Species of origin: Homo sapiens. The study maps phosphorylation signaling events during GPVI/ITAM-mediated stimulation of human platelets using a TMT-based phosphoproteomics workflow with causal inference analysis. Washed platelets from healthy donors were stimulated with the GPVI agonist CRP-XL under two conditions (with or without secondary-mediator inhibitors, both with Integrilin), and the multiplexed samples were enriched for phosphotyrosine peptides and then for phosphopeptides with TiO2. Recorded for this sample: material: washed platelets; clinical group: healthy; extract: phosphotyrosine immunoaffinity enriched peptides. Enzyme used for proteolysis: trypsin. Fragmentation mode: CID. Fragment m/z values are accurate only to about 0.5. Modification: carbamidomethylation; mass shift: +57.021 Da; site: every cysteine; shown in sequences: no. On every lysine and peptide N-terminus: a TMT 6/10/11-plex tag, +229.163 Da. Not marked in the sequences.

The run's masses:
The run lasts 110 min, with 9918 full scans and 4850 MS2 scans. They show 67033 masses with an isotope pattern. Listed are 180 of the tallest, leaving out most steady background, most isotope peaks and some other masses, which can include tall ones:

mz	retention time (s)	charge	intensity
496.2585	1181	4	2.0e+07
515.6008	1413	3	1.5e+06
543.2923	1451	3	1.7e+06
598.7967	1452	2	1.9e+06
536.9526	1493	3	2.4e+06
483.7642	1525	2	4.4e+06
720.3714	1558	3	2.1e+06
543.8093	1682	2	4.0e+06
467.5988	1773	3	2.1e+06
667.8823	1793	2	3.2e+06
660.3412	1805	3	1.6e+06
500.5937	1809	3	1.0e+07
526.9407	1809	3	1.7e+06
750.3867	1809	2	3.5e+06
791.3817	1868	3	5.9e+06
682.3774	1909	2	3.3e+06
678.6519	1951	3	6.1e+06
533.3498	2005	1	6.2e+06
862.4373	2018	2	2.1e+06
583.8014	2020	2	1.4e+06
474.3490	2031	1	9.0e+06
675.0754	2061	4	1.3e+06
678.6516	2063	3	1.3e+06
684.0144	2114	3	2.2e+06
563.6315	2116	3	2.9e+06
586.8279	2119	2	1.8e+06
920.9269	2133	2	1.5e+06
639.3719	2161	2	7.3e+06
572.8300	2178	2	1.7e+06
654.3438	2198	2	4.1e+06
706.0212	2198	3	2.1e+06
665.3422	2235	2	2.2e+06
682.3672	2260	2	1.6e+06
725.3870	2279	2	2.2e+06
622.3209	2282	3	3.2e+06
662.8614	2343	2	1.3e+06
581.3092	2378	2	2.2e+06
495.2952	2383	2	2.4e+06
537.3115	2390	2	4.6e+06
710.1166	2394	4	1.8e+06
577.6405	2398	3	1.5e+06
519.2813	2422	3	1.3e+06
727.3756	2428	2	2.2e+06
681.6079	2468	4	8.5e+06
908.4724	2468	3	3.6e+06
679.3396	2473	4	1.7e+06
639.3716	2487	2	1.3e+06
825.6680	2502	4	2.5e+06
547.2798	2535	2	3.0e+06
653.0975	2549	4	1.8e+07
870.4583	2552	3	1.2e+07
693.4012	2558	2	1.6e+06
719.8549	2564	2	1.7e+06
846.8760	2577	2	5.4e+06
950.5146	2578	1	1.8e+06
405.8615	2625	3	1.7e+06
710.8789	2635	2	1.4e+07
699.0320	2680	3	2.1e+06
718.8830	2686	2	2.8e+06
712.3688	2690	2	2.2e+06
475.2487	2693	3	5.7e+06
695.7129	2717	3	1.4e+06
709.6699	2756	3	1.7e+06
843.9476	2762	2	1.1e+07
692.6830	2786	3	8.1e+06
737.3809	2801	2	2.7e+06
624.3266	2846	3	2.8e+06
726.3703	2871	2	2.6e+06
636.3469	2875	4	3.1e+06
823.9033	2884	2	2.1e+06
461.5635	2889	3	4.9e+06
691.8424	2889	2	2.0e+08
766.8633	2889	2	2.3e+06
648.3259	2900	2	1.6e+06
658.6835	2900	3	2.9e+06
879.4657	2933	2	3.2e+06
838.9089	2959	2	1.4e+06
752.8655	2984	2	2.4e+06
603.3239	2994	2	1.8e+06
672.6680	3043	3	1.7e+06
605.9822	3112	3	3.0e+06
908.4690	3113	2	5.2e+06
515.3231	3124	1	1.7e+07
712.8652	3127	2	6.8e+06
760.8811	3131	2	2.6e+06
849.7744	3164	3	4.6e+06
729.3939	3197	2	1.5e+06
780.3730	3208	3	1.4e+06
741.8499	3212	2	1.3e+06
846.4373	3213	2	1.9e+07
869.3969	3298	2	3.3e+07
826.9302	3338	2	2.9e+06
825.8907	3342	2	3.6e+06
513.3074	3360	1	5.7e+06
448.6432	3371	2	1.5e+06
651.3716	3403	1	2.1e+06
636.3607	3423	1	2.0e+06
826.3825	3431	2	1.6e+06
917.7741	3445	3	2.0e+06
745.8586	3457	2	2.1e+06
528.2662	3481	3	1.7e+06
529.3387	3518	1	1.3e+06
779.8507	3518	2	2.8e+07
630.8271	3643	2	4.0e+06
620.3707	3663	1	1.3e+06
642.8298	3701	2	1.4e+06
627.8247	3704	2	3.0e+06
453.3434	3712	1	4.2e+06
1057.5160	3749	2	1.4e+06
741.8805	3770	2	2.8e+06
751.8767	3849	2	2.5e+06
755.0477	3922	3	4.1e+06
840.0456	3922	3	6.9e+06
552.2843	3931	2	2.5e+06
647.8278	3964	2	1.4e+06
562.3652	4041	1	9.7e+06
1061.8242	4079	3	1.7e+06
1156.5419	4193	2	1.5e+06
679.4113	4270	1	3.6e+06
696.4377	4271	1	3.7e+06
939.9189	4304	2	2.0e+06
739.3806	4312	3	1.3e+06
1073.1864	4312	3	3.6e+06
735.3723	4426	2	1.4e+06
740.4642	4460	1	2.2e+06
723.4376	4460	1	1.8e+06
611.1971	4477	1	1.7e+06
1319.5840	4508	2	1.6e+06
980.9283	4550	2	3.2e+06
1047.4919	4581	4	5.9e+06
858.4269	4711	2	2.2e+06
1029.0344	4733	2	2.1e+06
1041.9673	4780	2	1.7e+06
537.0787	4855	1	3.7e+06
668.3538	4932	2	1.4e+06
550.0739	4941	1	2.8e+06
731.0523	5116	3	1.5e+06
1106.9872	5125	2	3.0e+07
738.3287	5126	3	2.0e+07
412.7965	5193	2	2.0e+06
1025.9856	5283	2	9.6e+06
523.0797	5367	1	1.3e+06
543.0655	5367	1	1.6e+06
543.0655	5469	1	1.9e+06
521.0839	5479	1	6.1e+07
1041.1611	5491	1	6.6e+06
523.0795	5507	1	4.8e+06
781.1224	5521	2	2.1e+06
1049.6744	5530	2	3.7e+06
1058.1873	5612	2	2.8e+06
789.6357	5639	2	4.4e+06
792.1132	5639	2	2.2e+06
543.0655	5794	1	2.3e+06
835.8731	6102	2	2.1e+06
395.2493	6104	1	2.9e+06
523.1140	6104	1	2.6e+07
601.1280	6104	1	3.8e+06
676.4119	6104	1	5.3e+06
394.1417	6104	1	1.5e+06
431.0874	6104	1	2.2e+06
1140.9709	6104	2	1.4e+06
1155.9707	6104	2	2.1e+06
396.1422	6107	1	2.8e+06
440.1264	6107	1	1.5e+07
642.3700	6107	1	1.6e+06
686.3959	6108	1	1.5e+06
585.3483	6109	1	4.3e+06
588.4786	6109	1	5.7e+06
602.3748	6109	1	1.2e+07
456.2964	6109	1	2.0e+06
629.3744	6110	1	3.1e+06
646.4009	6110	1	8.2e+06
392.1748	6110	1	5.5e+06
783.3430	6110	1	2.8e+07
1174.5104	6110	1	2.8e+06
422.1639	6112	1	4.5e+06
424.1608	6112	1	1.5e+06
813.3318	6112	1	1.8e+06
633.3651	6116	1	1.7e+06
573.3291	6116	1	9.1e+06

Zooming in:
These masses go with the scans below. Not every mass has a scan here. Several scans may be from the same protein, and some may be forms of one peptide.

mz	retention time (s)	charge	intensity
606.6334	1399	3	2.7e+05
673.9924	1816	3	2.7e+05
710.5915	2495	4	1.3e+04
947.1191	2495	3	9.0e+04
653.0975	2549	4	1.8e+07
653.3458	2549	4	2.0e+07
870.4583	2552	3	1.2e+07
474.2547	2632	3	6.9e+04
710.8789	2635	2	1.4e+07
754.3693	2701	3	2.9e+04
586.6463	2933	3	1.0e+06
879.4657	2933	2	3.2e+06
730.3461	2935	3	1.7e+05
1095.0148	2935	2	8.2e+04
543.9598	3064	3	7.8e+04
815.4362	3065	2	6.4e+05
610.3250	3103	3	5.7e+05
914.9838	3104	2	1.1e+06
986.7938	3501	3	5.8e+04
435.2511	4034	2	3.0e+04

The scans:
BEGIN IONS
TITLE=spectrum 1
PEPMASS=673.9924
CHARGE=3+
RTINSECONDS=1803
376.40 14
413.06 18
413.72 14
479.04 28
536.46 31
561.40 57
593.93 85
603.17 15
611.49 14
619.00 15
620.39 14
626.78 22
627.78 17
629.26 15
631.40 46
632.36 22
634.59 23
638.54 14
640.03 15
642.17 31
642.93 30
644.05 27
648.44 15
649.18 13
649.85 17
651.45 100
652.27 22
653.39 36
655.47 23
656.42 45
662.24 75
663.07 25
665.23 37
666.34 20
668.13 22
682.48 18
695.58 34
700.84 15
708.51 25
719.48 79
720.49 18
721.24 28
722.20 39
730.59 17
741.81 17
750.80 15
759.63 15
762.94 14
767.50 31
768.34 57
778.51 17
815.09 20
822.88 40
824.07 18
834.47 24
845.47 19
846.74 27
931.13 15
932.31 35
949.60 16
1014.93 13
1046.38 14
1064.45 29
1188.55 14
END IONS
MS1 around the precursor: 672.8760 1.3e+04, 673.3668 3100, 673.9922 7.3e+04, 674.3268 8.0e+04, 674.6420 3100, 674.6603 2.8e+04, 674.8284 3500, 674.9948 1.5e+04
Putative IDs:
#1 MAAQHGMDDDGTGQK [99%]
Source protein: Gelsolin (GSN, P06396)
Peak annotations:
y1 376.40
b7 2+ 479.04
b8 2+ 536.46
y3 561.40
b9 2+ 593.93
y10 2+ 626.78
b4 631.40
b4 M+1 632.36
b10 2+ 651.45
y4 662.24
y4 M+1 663.07
parent-H2O 3+ 668.13
y11 2+ 695.58
y5 719.48
y5 M+1 720.49
b12 2+ 730.59
y12 2+ 759.63
b5 768.34
b14 2+ 822.88
y6 834.47
y7 949.60
y8 1064.45

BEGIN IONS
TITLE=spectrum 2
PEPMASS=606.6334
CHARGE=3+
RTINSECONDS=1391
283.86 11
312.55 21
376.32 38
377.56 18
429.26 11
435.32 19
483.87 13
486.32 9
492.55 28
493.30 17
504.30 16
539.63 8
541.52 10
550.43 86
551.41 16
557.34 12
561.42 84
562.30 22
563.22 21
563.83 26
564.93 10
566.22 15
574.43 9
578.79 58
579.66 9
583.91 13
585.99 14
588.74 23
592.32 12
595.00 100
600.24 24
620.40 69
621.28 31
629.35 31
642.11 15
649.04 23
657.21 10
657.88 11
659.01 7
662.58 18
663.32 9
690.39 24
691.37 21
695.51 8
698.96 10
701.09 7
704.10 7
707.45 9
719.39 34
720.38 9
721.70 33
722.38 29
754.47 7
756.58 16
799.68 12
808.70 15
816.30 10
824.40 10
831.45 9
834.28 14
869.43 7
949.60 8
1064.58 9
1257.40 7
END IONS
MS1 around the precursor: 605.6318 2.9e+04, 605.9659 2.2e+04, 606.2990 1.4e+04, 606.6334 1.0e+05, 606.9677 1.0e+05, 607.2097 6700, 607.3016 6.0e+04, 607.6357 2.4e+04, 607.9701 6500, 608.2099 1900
Compared with scan 1, the neutral mass is about 202.08 Da lighter. Shared peaks include that scan's y1, y3, y4, y5, y7, y8 and y11 2+. Shifted by that mass, divided by the ion's charge: that scan's b4 to 429.26 (b2 here), b5 to 566.22 (b3 here), b8 2+ to 435.32 (b6 2+ here), b10 2+ to 550.43 (b8 2+ here), b12 2+ to 629.35 (b10 2+ here).
Putative IDs:
#1 AQHGMDDDGTGQK [99%]
Source protein: Gelsolin (GSN, P06396)
Peak annotations:
b3 2+ 283.86
b4 2+ 312.55
y1 376.32
b2 429.26
b6 2+ 435.32
b7-H2O 2+ 483.87
y2-H2O 486.32
y2 504.30
b8-H2O 2+ 541.52
b8 2+ 550.43
y3 561.42
y3 M+1 562.30
b3 566.22
b9 2+ 578.79
b10-H2O 2+ 620.40
b10 2+ 629.35
b11-H2O 2+ 649.04
b11 2+ 657.88
y4 662.58
y11 2+ 695.51
y5 719.39
y5 M+1 720.38
b12 2+ 721.70
b5 754.47
b6 869.43
y7 949.60
y8 1064.58
b10 1257.40

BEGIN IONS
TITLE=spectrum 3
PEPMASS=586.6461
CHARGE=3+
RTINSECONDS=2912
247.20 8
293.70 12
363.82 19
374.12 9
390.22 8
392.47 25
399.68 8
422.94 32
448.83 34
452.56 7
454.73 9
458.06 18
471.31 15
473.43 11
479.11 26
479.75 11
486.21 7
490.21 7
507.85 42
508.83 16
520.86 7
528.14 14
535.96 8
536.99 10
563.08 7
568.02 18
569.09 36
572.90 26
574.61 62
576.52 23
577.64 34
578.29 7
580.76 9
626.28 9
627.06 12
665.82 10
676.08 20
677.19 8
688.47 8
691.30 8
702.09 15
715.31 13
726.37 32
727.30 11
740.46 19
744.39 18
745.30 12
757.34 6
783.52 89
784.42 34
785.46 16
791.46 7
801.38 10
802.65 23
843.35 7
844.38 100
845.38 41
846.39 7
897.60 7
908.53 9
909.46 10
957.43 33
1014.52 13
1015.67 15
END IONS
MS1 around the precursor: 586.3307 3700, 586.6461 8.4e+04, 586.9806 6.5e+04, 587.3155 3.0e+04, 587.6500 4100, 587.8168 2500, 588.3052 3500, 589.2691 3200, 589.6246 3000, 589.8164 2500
Putative IDs:
#1 QLDEELGGTPVQSR [99%]
Source protein: Gelsolin (GSN, P06396)
Peak annotations:
y5 2+ or b3 2+ 293.70
y3 390.22
y9 2+ 458.06
b2 471.31
b7 2+ 507.85
parent-H2O 3+ 580.76
b10-H2O 2+ 626.28
b4 715.31
y7 744.39
b13-H2O 2+ 783.52
y8 801.38
b5 844.38
b5 M+1 845.38
b6 957.43
b7 1014.52

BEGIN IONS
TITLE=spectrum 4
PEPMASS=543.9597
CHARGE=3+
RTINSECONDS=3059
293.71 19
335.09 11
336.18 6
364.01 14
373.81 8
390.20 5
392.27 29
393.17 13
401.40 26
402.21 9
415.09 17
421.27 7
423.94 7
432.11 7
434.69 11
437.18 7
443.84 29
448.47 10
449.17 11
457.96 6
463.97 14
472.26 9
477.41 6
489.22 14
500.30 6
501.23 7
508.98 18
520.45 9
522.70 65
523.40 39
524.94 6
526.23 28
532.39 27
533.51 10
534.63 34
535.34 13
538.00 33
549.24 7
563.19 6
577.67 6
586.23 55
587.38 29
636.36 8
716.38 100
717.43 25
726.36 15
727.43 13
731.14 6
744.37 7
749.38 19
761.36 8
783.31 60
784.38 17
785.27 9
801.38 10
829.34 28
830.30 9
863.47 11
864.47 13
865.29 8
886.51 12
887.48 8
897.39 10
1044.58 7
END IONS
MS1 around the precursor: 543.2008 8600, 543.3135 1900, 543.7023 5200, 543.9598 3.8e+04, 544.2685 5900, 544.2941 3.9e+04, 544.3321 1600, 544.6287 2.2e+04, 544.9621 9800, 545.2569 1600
Compared with scan 3, the neutral mass is about 128.06 Da lighter. Shared peaks include scan 3's y3, y7, y8 and y9 2+. Shifted by that mass, divided by the ion's charge: that scan's b5 to 716.38 (b4 here), b6 to 829.34 (b5 here), b7 to 886.51 (b6 here), b7 2+ to 443.84 (b6 2+ here).
Putative IDs:
#1 LDEELGGTPVQSR [99%]
Source protein: Gelsolin (GSN, P06396)
Peak annotations:
y5 2+ 293.71
y3 390.20
y8 2+ 401.40
b6-H2O 2+ 434.69
b6 2+ 443.84
y9 2+ 457.96
b7 2+ or y4-NH3 472.26
y4 489.22
b8 2+ or y10 2+ 522.70
parent-H2O 3+ 538.00
y5 586.23
b4 716.38
b4 M+1 717.43
y7 744.37
y8 801.38
b5 829.34
b5 M+1 830.30
b6 886.51
b6 M+1 887.48
b8 1044.58

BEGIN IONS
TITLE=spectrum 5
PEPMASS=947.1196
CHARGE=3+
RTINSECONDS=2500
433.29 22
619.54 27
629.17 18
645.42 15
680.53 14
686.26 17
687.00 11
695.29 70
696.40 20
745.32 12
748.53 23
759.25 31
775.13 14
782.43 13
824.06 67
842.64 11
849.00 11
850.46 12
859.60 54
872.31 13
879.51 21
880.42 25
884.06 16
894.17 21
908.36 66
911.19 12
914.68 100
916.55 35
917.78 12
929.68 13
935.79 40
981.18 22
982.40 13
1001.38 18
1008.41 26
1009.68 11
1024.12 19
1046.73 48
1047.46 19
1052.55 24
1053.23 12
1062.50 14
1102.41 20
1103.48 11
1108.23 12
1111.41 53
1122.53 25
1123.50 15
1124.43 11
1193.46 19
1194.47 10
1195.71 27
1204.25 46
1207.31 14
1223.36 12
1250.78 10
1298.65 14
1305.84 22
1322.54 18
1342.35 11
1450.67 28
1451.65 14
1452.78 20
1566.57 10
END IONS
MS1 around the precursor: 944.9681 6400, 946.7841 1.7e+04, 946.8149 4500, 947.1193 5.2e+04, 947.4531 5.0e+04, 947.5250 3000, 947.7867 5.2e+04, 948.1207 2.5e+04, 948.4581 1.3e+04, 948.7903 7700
Putative IDs:
#1 KTY(ph)GQSADGAEANEMEGEGK [85%]
#2 something else [15%]
Source protein: B-cell scaffold protein with ankyrin repeats (BANK1, Q8NDB2)
Peak annotations:
y2 433.29
y4 619.54
b8 2+ 695.29
y5 748.53
b10 2+ 759.25
b11 2+ 824.06
b12-H2O 2+ 850.46
b12 2+ 859.60
y6 879.51
b13 2+ 916.55
b14 2+ 981.18
y7 1008.41
b15 2+ 1046.73
b16 2+ 1111.41
y8 1122.53
y8 M+1 1123.50
y9 1193.46
y9 M+1 1194.47
b18 2+ 1204.25
y10 1322.54
y12 1450.67
y12 M+1 1451.65

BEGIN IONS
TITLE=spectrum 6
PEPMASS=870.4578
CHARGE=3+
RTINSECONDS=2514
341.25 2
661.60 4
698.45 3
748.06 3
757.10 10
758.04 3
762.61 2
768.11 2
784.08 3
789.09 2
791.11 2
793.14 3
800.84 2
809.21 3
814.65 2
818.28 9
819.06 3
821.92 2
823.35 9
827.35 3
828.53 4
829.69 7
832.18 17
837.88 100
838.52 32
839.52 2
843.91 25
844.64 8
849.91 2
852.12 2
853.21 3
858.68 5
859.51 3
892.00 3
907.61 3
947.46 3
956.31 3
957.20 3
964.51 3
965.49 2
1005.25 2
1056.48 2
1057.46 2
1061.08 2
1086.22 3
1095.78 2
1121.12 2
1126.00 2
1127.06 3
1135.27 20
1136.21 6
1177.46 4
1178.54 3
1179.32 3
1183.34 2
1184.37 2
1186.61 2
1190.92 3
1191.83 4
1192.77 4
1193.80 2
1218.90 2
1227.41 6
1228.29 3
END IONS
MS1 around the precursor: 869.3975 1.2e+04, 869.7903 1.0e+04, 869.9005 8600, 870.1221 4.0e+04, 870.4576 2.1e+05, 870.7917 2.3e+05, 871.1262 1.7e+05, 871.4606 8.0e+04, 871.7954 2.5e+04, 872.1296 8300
Putative IDs:
#1 NQETY(ph)ETLKHEKPPQ [80%]
#2 NQET(ph)YETLKHEKPPQ [15%]
The fragments leave the site open.
Source protein: High affinity immunoglobulin epsilon receptor subunit gamma (FCER1G, P30273)
Peak annotations (first sequence):
y3 341.25
y7 2+ 661.60
y4 698.45
b12 3+ 757.10
b9 2+ 823.35
y5 827.35
b10 2+ 892.00
y6 964.51
y6 M+1 965.49
y12 2+ 1005.25
b6-H2O 1056.48
b6-NH3 1057.46
b12 2+ 1135.27

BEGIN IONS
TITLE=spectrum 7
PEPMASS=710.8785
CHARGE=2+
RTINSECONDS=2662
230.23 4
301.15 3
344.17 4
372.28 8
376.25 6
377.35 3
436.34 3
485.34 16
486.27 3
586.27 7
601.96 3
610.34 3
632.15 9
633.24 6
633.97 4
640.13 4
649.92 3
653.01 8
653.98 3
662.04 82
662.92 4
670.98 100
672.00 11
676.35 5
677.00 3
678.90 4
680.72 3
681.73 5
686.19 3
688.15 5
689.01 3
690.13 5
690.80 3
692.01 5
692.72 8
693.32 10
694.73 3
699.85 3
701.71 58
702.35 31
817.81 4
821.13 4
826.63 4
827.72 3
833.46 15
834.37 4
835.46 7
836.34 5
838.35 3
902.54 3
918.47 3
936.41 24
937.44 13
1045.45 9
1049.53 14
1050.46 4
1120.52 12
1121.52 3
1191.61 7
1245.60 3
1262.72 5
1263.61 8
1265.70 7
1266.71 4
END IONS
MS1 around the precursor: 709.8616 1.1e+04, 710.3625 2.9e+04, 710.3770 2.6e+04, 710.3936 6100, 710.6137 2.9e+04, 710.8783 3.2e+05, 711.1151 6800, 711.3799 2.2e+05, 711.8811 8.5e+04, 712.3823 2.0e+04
Putative IDs:
#1 AAITSY(ph)EK [95%]
Source protein: High affinity immunoglobulin epsilon receptor subunit gamma (FCER1G, P30273)
Peak annotations:
b1 301.15
a2 344.17
b2 372.28
y1 376.25
b3 485.34
b3 M+1 486.27
b4 586.27
parent-H2O 2+ 701.71
y4 835.46
y4 M+1 836.34
y5-H2O 918.47
y5 936.41
y5 M+1 937.44
b7 1045.45
y6 1049.53
y6 M+1 1050.46
y7 1120.52
y7 M+1 1121.52

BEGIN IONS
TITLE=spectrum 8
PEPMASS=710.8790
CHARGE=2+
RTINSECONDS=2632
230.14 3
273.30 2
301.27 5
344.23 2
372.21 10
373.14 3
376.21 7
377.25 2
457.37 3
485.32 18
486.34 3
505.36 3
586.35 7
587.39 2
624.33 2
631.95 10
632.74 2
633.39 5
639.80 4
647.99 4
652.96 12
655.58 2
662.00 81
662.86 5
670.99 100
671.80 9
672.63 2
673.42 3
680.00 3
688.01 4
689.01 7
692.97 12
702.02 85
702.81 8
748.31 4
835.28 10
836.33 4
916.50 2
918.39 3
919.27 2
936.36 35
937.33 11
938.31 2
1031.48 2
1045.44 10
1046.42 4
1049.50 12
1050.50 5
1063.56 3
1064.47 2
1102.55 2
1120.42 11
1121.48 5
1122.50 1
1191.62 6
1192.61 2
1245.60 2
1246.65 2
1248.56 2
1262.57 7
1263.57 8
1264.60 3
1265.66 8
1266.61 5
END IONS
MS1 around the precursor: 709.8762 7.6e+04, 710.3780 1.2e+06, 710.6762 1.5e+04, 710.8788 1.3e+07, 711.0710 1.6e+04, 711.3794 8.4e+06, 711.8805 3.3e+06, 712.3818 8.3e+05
Same precursor as scan 7. The peaks in common include scan 7's b3, b4, b7, y1, y4, y5, y6 and y7.
Putative IDs:
#1 AAITSY(ph)EK [99%]
Source protein: High affinity immunoglobulin epsilon receptor subunit gamma (FCER1G, P30273)
Peak annotations:
b1 301.27
a2 344.23
b2 372.21
b2 M+1 373.14
y1 376.21
y1 M+1 377.25
a3 457.37
b3 485.32
b3 M+1 486.34
y2 505.36
b4 586.35
b4 M+1 587.39
b5 673.42
parent-H2O 2+ 702.02
y3 748.31
y4 835.28
y4 M+1 836.33
b6 916.50
y5-H2O 918.39
y5 936.36
y5 M+1 937.33
y6-H2O 1031.48
b7 1045.44
b7 M+1 1046.42
y6 1049.50
y6 M+1 1050.50
y7-H2O 1102.55
y7 1120.42
y7 M+1 1121.48

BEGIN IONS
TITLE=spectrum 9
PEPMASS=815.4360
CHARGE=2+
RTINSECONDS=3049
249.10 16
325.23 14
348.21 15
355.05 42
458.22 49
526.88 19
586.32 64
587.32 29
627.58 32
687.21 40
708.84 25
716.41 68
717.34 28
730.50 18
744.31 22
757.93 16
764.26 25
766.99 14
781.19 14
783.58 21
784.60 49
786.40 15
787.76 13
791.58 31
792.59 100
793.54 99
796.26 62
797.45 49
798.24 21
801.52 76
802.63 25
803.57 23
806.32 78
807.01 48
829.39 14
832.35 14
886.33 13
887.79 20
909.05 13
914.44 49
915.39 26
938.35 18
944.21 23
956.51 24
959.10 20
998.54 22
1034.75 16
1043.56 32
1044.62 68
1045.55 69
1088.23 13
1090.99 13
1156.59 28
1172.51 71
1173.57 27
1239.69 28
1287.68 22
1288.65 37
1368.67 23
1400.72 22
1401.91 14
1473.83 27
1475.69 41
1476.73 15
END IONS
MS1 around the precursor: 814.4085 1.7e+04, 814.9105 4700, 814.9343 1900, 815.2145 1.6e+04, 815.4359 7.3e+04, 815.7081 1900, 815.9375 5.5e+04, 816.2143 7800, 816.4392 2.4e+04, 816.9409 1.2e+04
Same neutral mass as scan 4, at another charge and at about the same time. The peaks in common include scan 4's b4, b5, b6, b8, y5, y7 and y8.
Putative IDs:
#1 LDEELGGTPVQSR [99%]
Source protein: Gelsolin (GSN, P06396)
Peak annotations:
b2 458.22
y5 586.32
y6 687.21
b4 716.41
b4 M+1 717.34
y7 744.31
y8 801.52
y8 M+1 802.63
parent-H2O 2+ 806.32
b5 829.39
b6 886.33
y9 914.44
y9 M+1 915.39
y10 1043.56
b8 1044.62
y11 1172.51
y11 M+1 1173.57
y12 1287.68
b11 1368.67

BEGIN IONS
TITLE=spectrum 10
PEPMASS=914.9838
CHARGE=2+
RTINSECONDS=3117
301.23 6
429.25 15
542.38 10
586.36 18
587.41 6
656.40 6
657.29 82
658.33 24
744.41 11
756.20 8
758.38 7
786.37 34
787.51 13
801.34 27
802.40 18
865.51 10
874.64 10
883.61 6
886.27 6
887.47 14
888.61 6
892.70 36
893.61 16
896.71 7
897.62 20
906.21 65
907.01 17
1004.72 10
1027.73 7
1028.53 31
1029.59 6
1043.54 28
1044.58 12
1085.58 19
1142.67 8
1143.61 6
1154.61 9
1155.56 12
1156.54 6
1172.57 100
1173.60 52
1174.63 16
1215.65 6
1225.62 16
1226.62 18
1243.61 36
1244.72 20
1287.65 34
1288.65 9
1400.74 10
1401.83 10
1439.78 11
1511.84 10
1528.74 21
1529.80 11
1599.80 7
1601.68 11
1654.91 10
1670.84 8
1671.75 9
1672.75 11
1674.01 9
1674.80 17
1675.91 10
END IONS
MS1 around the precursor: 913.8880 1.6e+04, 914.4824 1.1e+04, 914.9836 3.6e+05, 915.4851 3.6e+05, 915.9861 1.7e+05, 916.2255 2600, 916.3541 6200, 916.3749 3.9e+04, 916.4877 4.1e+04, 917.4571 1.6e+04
Compared with scan 3, this peptide measures about 71.04 Da heavier. Recurring here: that scan's y7 and y8. Shifted by that mass: scan 3's b2 to 542.38 (b3 here), b4 to 786.37 (b5 here), b6 to 1028.53 (b7 here), b7 to 1085.58 (b8 here).
Putative IDs:
#1 AQLDEELGGTPVQSR [99%]
Source protein: Gelsolin (GSN, P06396)
Peak annotations:
b1 301.23
b2 429.25
b3 542.38
y5 586.36
y5 M+1 587.41
b4 657.29
b4 M+1 658.33
y7 744.41
a5 758.38
b5 786.37
b5 M+1 787.51
y8 801.34
y8 M+1 802.40
a6 887.47
parent-H2O 2+ 906.21
b7 1028.53
b7 M+1 1029.59
y10 1043.54
y10 M+1 1044.58
b8 1085.58
b9 1142.67
b9 M+1 1143.61
y11-H2O 1154.61
y11-NH3 1155.56
y11-NH3 M+1 1156.54
y11 1172.57
y11 M+1 1173.60
a10 1215.65
b10-H2O 1225.62
b10-NH3 1226.62
b10 1243.61
b10 M+1 1244.72
y12 1287.65
y12 M+1 1288.65
y13 1400.74
y13 M+1 1401.83
b12 1439.78
y14 1528.74
y14 M+1 1529.80
b14 1654.91

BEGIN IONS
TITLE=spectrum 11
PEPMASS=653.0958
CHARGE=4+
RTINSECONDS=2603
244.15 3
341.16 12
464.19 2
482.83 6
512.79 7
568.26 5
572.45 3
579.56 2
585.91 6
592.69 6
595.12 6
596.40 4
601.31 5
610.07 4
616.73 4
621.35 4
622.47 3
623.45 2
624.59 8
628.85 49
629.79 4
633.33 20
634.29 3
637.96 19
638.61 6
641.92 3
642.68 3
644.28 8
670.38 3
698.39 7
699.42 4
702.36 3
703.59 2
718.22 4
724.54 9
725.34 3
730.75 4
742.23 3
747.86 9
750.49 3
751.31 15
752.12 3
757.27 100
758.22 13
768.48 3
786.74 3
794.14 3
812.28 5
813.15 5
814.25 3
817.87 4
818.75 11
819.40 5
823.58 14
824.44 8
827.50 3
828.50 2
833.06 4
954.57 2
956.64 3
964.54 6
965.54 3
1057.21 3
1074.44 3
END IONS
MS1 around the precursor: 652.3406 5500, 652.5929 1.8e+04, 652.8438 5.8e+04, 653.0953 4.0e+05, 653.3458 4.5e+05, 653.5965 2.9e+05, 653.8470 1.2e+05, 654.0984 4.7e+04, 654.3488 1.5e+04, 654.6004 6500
Putative IDs:
#1 NQETY(ph)ETLKHEKPPQ [99%]
Source protein: High affinity immunoglobulin epsilon receptor subunit gamma (FCER1G, P30273)
Peak annotations:
y2 244.15
y3 341.16
b3 601.31
b11 3+ 637.96
y4 698.39
y4 M+1 699.42
b4 702.36
b12-H2O 3+ 751.31
b12 3+ 757.27
y9 2+ 768.48
b9 2+ 823.58
y5 827.50
y10 2+ 833.06
y11 2+ 954.57
b11 2+ 956.64
y6 964.54
y6 M+1 965.54
b6 1074.44

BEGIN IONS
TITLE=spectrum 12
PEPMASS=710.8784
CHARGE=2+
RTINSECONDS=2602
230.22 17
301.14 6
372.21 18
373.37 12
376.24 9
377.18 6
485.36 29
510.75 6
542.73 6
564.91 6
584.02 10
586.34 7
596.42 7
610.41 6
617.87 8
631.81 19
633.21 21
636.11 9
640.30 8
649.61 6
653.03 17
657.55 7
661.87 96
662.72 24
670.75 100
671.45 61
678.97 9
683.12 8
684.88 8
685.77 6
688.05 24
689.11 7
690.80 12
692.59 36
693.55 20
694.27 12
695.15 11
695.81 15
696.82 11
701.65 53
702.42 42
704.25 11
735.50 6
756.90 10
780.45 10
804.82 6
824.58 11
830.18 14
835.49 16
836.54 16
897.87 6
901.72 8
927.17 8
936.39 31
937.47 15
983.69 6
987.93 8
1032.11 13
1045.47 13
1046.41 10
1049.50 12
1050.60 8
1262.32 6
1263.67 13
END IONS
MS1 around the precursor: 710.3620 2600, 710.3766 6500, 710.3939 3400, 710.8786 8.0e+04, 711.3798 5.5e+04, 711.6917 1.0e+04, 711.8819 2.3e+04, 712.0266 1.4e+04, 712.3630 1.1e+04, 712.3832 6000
The same precursor as scan 7. The peaks in common include scan 7's b2, b3, b4, b7, y1, y4, y5 and y6.
Putative IDs:
#1 AAITSY(ph)EK [95%]
Source protein: High affinity immunoglobulin epsilon receptor subunit gamma (FCER1G, P30273)
Peak annotations:
b1 301.14
b2 372.21
y1 376.24
b3 485.36
b4 586.34
parent-H2O 2+ 701.65
y4 835.49
y5 936.39
y5 M+1 937.47
b7 1045.47
b7 M+1 1046.41
y6 1049.50
y6 M+1 1050.60

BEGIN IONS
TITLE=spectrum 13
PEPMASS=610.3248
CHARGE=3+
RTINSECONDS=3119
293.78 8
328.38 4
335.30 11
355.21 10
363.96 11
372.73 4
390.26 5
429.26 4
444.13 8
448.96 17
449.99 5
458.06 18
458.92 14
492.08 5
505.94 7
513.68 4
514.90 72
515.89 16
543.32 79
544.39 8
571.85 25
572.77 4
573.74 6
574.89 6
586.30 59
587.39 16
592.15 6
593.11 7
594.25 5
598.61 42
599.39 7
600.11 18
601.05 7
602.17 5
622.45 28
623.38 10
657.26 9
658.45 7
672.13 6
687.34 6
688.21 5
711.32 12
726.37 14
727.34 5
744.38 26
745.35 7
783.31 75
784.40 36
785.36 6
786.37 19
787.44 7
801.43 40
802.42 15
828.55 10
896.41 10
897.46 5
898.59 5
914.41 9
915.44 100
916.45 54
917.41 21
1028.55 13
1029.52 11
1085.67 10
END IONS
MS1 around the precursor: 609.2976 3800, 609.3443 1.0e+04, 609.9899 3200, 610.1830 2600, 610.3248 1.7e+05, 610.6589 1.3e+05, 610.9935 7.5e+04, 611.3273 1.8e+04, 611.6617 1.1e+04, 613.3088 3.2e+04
The same neutral mass as scan 10, at another charge and at about the same time. The peaks in common include that scan's b2, b4, b5, b7, b8, y5, y7 and y8.
Putative IDs:
#1 AQLDEELGGTPVQSR [99%]
Source protein: Gelsolin (GSN, P06396)
Peak annotations:
y5 2+ 293.78
y7 2+ 372.73
y3 390.26
b2 429.26
y9-H2O 2+ 448.96
y9 2+ 458.06
b7-H2O 2+ 505.94
b7 2+ 514.90
b8 2+ 543.32
b9 2+ 571.85
y5 586.30
y5 M+1 587.39
b10 2+ 622.45
b4 657.26
y6 687.34
b12-H2O 2+ 711.32
y7-H2O 726.37
y7 744.38
y7 M+1 745.35
b5 786.37
b5 M+1 787.44
y8 801.43
y8 M+1 802.42
y9 914.41
b6 915.44
b6 M+1 916.45
b7 1028.55
b7 M+1 1029.52
b8 1085.67

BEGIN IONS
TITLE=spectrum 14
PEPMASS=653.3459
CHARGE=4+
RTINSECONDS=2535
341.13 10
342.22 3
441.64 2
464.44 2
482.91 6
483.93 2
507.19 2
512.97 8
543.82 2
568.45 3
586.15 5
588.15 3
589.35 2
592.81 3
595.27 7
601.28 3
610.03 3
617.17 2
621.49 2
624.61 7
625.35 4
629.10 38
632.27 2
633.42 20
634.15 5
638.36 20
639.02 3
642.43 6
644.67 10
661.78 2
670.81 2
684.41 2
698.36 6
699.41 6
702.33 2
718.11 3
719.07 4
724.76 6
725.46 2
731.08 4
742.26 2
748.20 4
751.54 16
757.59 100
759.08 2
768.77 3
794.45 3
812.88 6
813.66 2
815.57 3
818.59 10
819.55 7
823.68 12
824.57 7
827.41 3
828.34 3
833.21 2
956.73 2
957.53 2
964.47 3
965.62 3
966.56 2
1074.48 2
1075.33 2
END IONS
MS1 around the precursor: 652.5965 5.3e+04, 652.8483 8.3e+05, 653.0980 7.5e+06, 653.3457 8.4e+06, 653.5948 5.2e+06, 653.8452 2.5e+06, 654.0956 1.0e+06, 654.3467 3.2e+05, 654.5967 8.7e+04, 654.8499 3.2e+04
Putative IDs:
#1 NQETY(ph)ETLKHEKPPQ via the M+1 peak [95%]
Source protein: High affinity immunoglobulin epsilon receptor subunit gamma (FCER1G, P30273)
Peak annotations:
y3 341.13
y9 3+ 512.97
b3 601.28
b11 3+ 638.36
b8 2+ 644.67
y4 698.36
b4 702.33
y8 2+ 718.11
b9 2+ 823.68
y5 827.41
y6 964.47
y6 M+1 965.62

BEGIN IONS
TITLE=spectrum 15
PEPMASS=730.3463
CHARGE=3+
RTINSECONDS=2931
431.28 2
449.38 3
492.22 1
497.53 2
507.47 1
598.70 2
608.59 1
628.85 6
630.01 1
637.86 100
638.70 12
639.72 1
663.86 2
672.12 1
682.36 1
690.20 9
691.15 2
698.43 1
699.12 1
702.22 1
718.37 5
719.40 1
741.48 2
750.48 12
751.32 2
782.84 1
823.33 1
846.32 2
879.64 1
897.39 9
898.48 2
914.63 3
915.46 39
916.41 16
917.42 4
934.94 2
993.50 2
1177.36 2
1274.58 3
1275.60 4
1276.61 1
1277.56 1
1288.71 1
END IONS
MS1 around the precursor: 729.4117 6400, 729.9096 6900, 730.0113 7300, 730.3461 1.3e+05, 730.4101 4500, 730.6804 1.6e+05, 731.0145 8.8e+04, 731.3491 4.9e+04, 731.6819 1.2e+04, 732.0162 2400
Putative IDs:
#1 SAGTGSPQPPSFTY(ph)AQQR [90%]
Source protein: Zyxin (ZYX, Q15942)
Peak annotations:
y10-H2O 2+ 628.85
y10 2+ 637.86
b6 690.20
b6 M+1 691.15
y12-H2O 2+ 741.48
y12 2+ 750.48
b8-H2O 897.39
b8 915.46
b8 M+1 916.41
y10 1274.58

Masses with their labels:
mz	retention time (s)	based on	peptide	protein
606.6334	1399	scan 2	AQHGMDDDGTGQK	GSN
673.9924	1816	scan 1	MAAQHGMDDDGTGQK	GSN
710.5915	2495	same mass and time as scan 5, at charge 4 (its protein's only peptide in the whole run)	KTY(ph)GQSADGAEANEMEGEGK	BANK1 (rests on one peptide)
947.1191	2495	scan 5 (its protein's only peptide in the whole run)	KTY(ph)GQSADGAEANEMEGEGK	BANK1 (rests on one peptide)
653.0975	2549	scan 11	NQETY(ph)ETLKHEKPPQ	FCER1G
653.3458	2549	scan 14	NQETY(ph)ETLKHEKPPQ via the M+1 peak	FCER1G
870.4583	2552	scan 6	NQETY(ph)ETLKHEKPPQ (site uncertain)	FCER1G
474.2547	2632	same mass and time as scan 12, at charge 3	AAITSY(ph)EK	FCER1G
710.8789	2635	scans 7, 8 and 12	AAITSY(ph)EK	FCER1G
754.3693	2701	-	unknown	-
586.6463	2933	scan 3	QLDEELGGTPVQSR	GSN
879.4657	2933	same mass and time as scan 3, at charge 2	QLDEELGGTPVQSR	GSN
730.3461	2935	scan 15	SAGTGSPQPPSFTY(ph)AQQR	ZYX
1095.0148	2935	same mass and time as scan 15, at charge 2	SAGTGSPQPPSFTY(ph)AQQR	ZYX
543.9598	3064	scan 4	LDEELGGTPVQSR	GSN
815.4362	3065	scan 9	LDEELGGTPVQSR	GSN
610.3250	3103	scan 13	AQLDEELGGTPVQSR	GSN
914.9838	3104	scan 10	AQLDEELGGTPVQSR	GSN
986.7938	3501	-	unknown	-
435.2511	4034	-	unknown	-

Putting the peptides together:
- Scans 1, 2, 3, 4, 9, 10 and 13: 5 peptides of Gelsolin (GSN, P06396). These scans cover residues 433-447 and 511-525 of its 782 residues.
- Scans 6, 7, 8, 11, 12 and 14: 2 peptides of High affinity immunoglobulin epsilon receptor subunit gamma (FCER1G, P30273). These scans cover residues 53-60 and 72-86 of its 86 residues.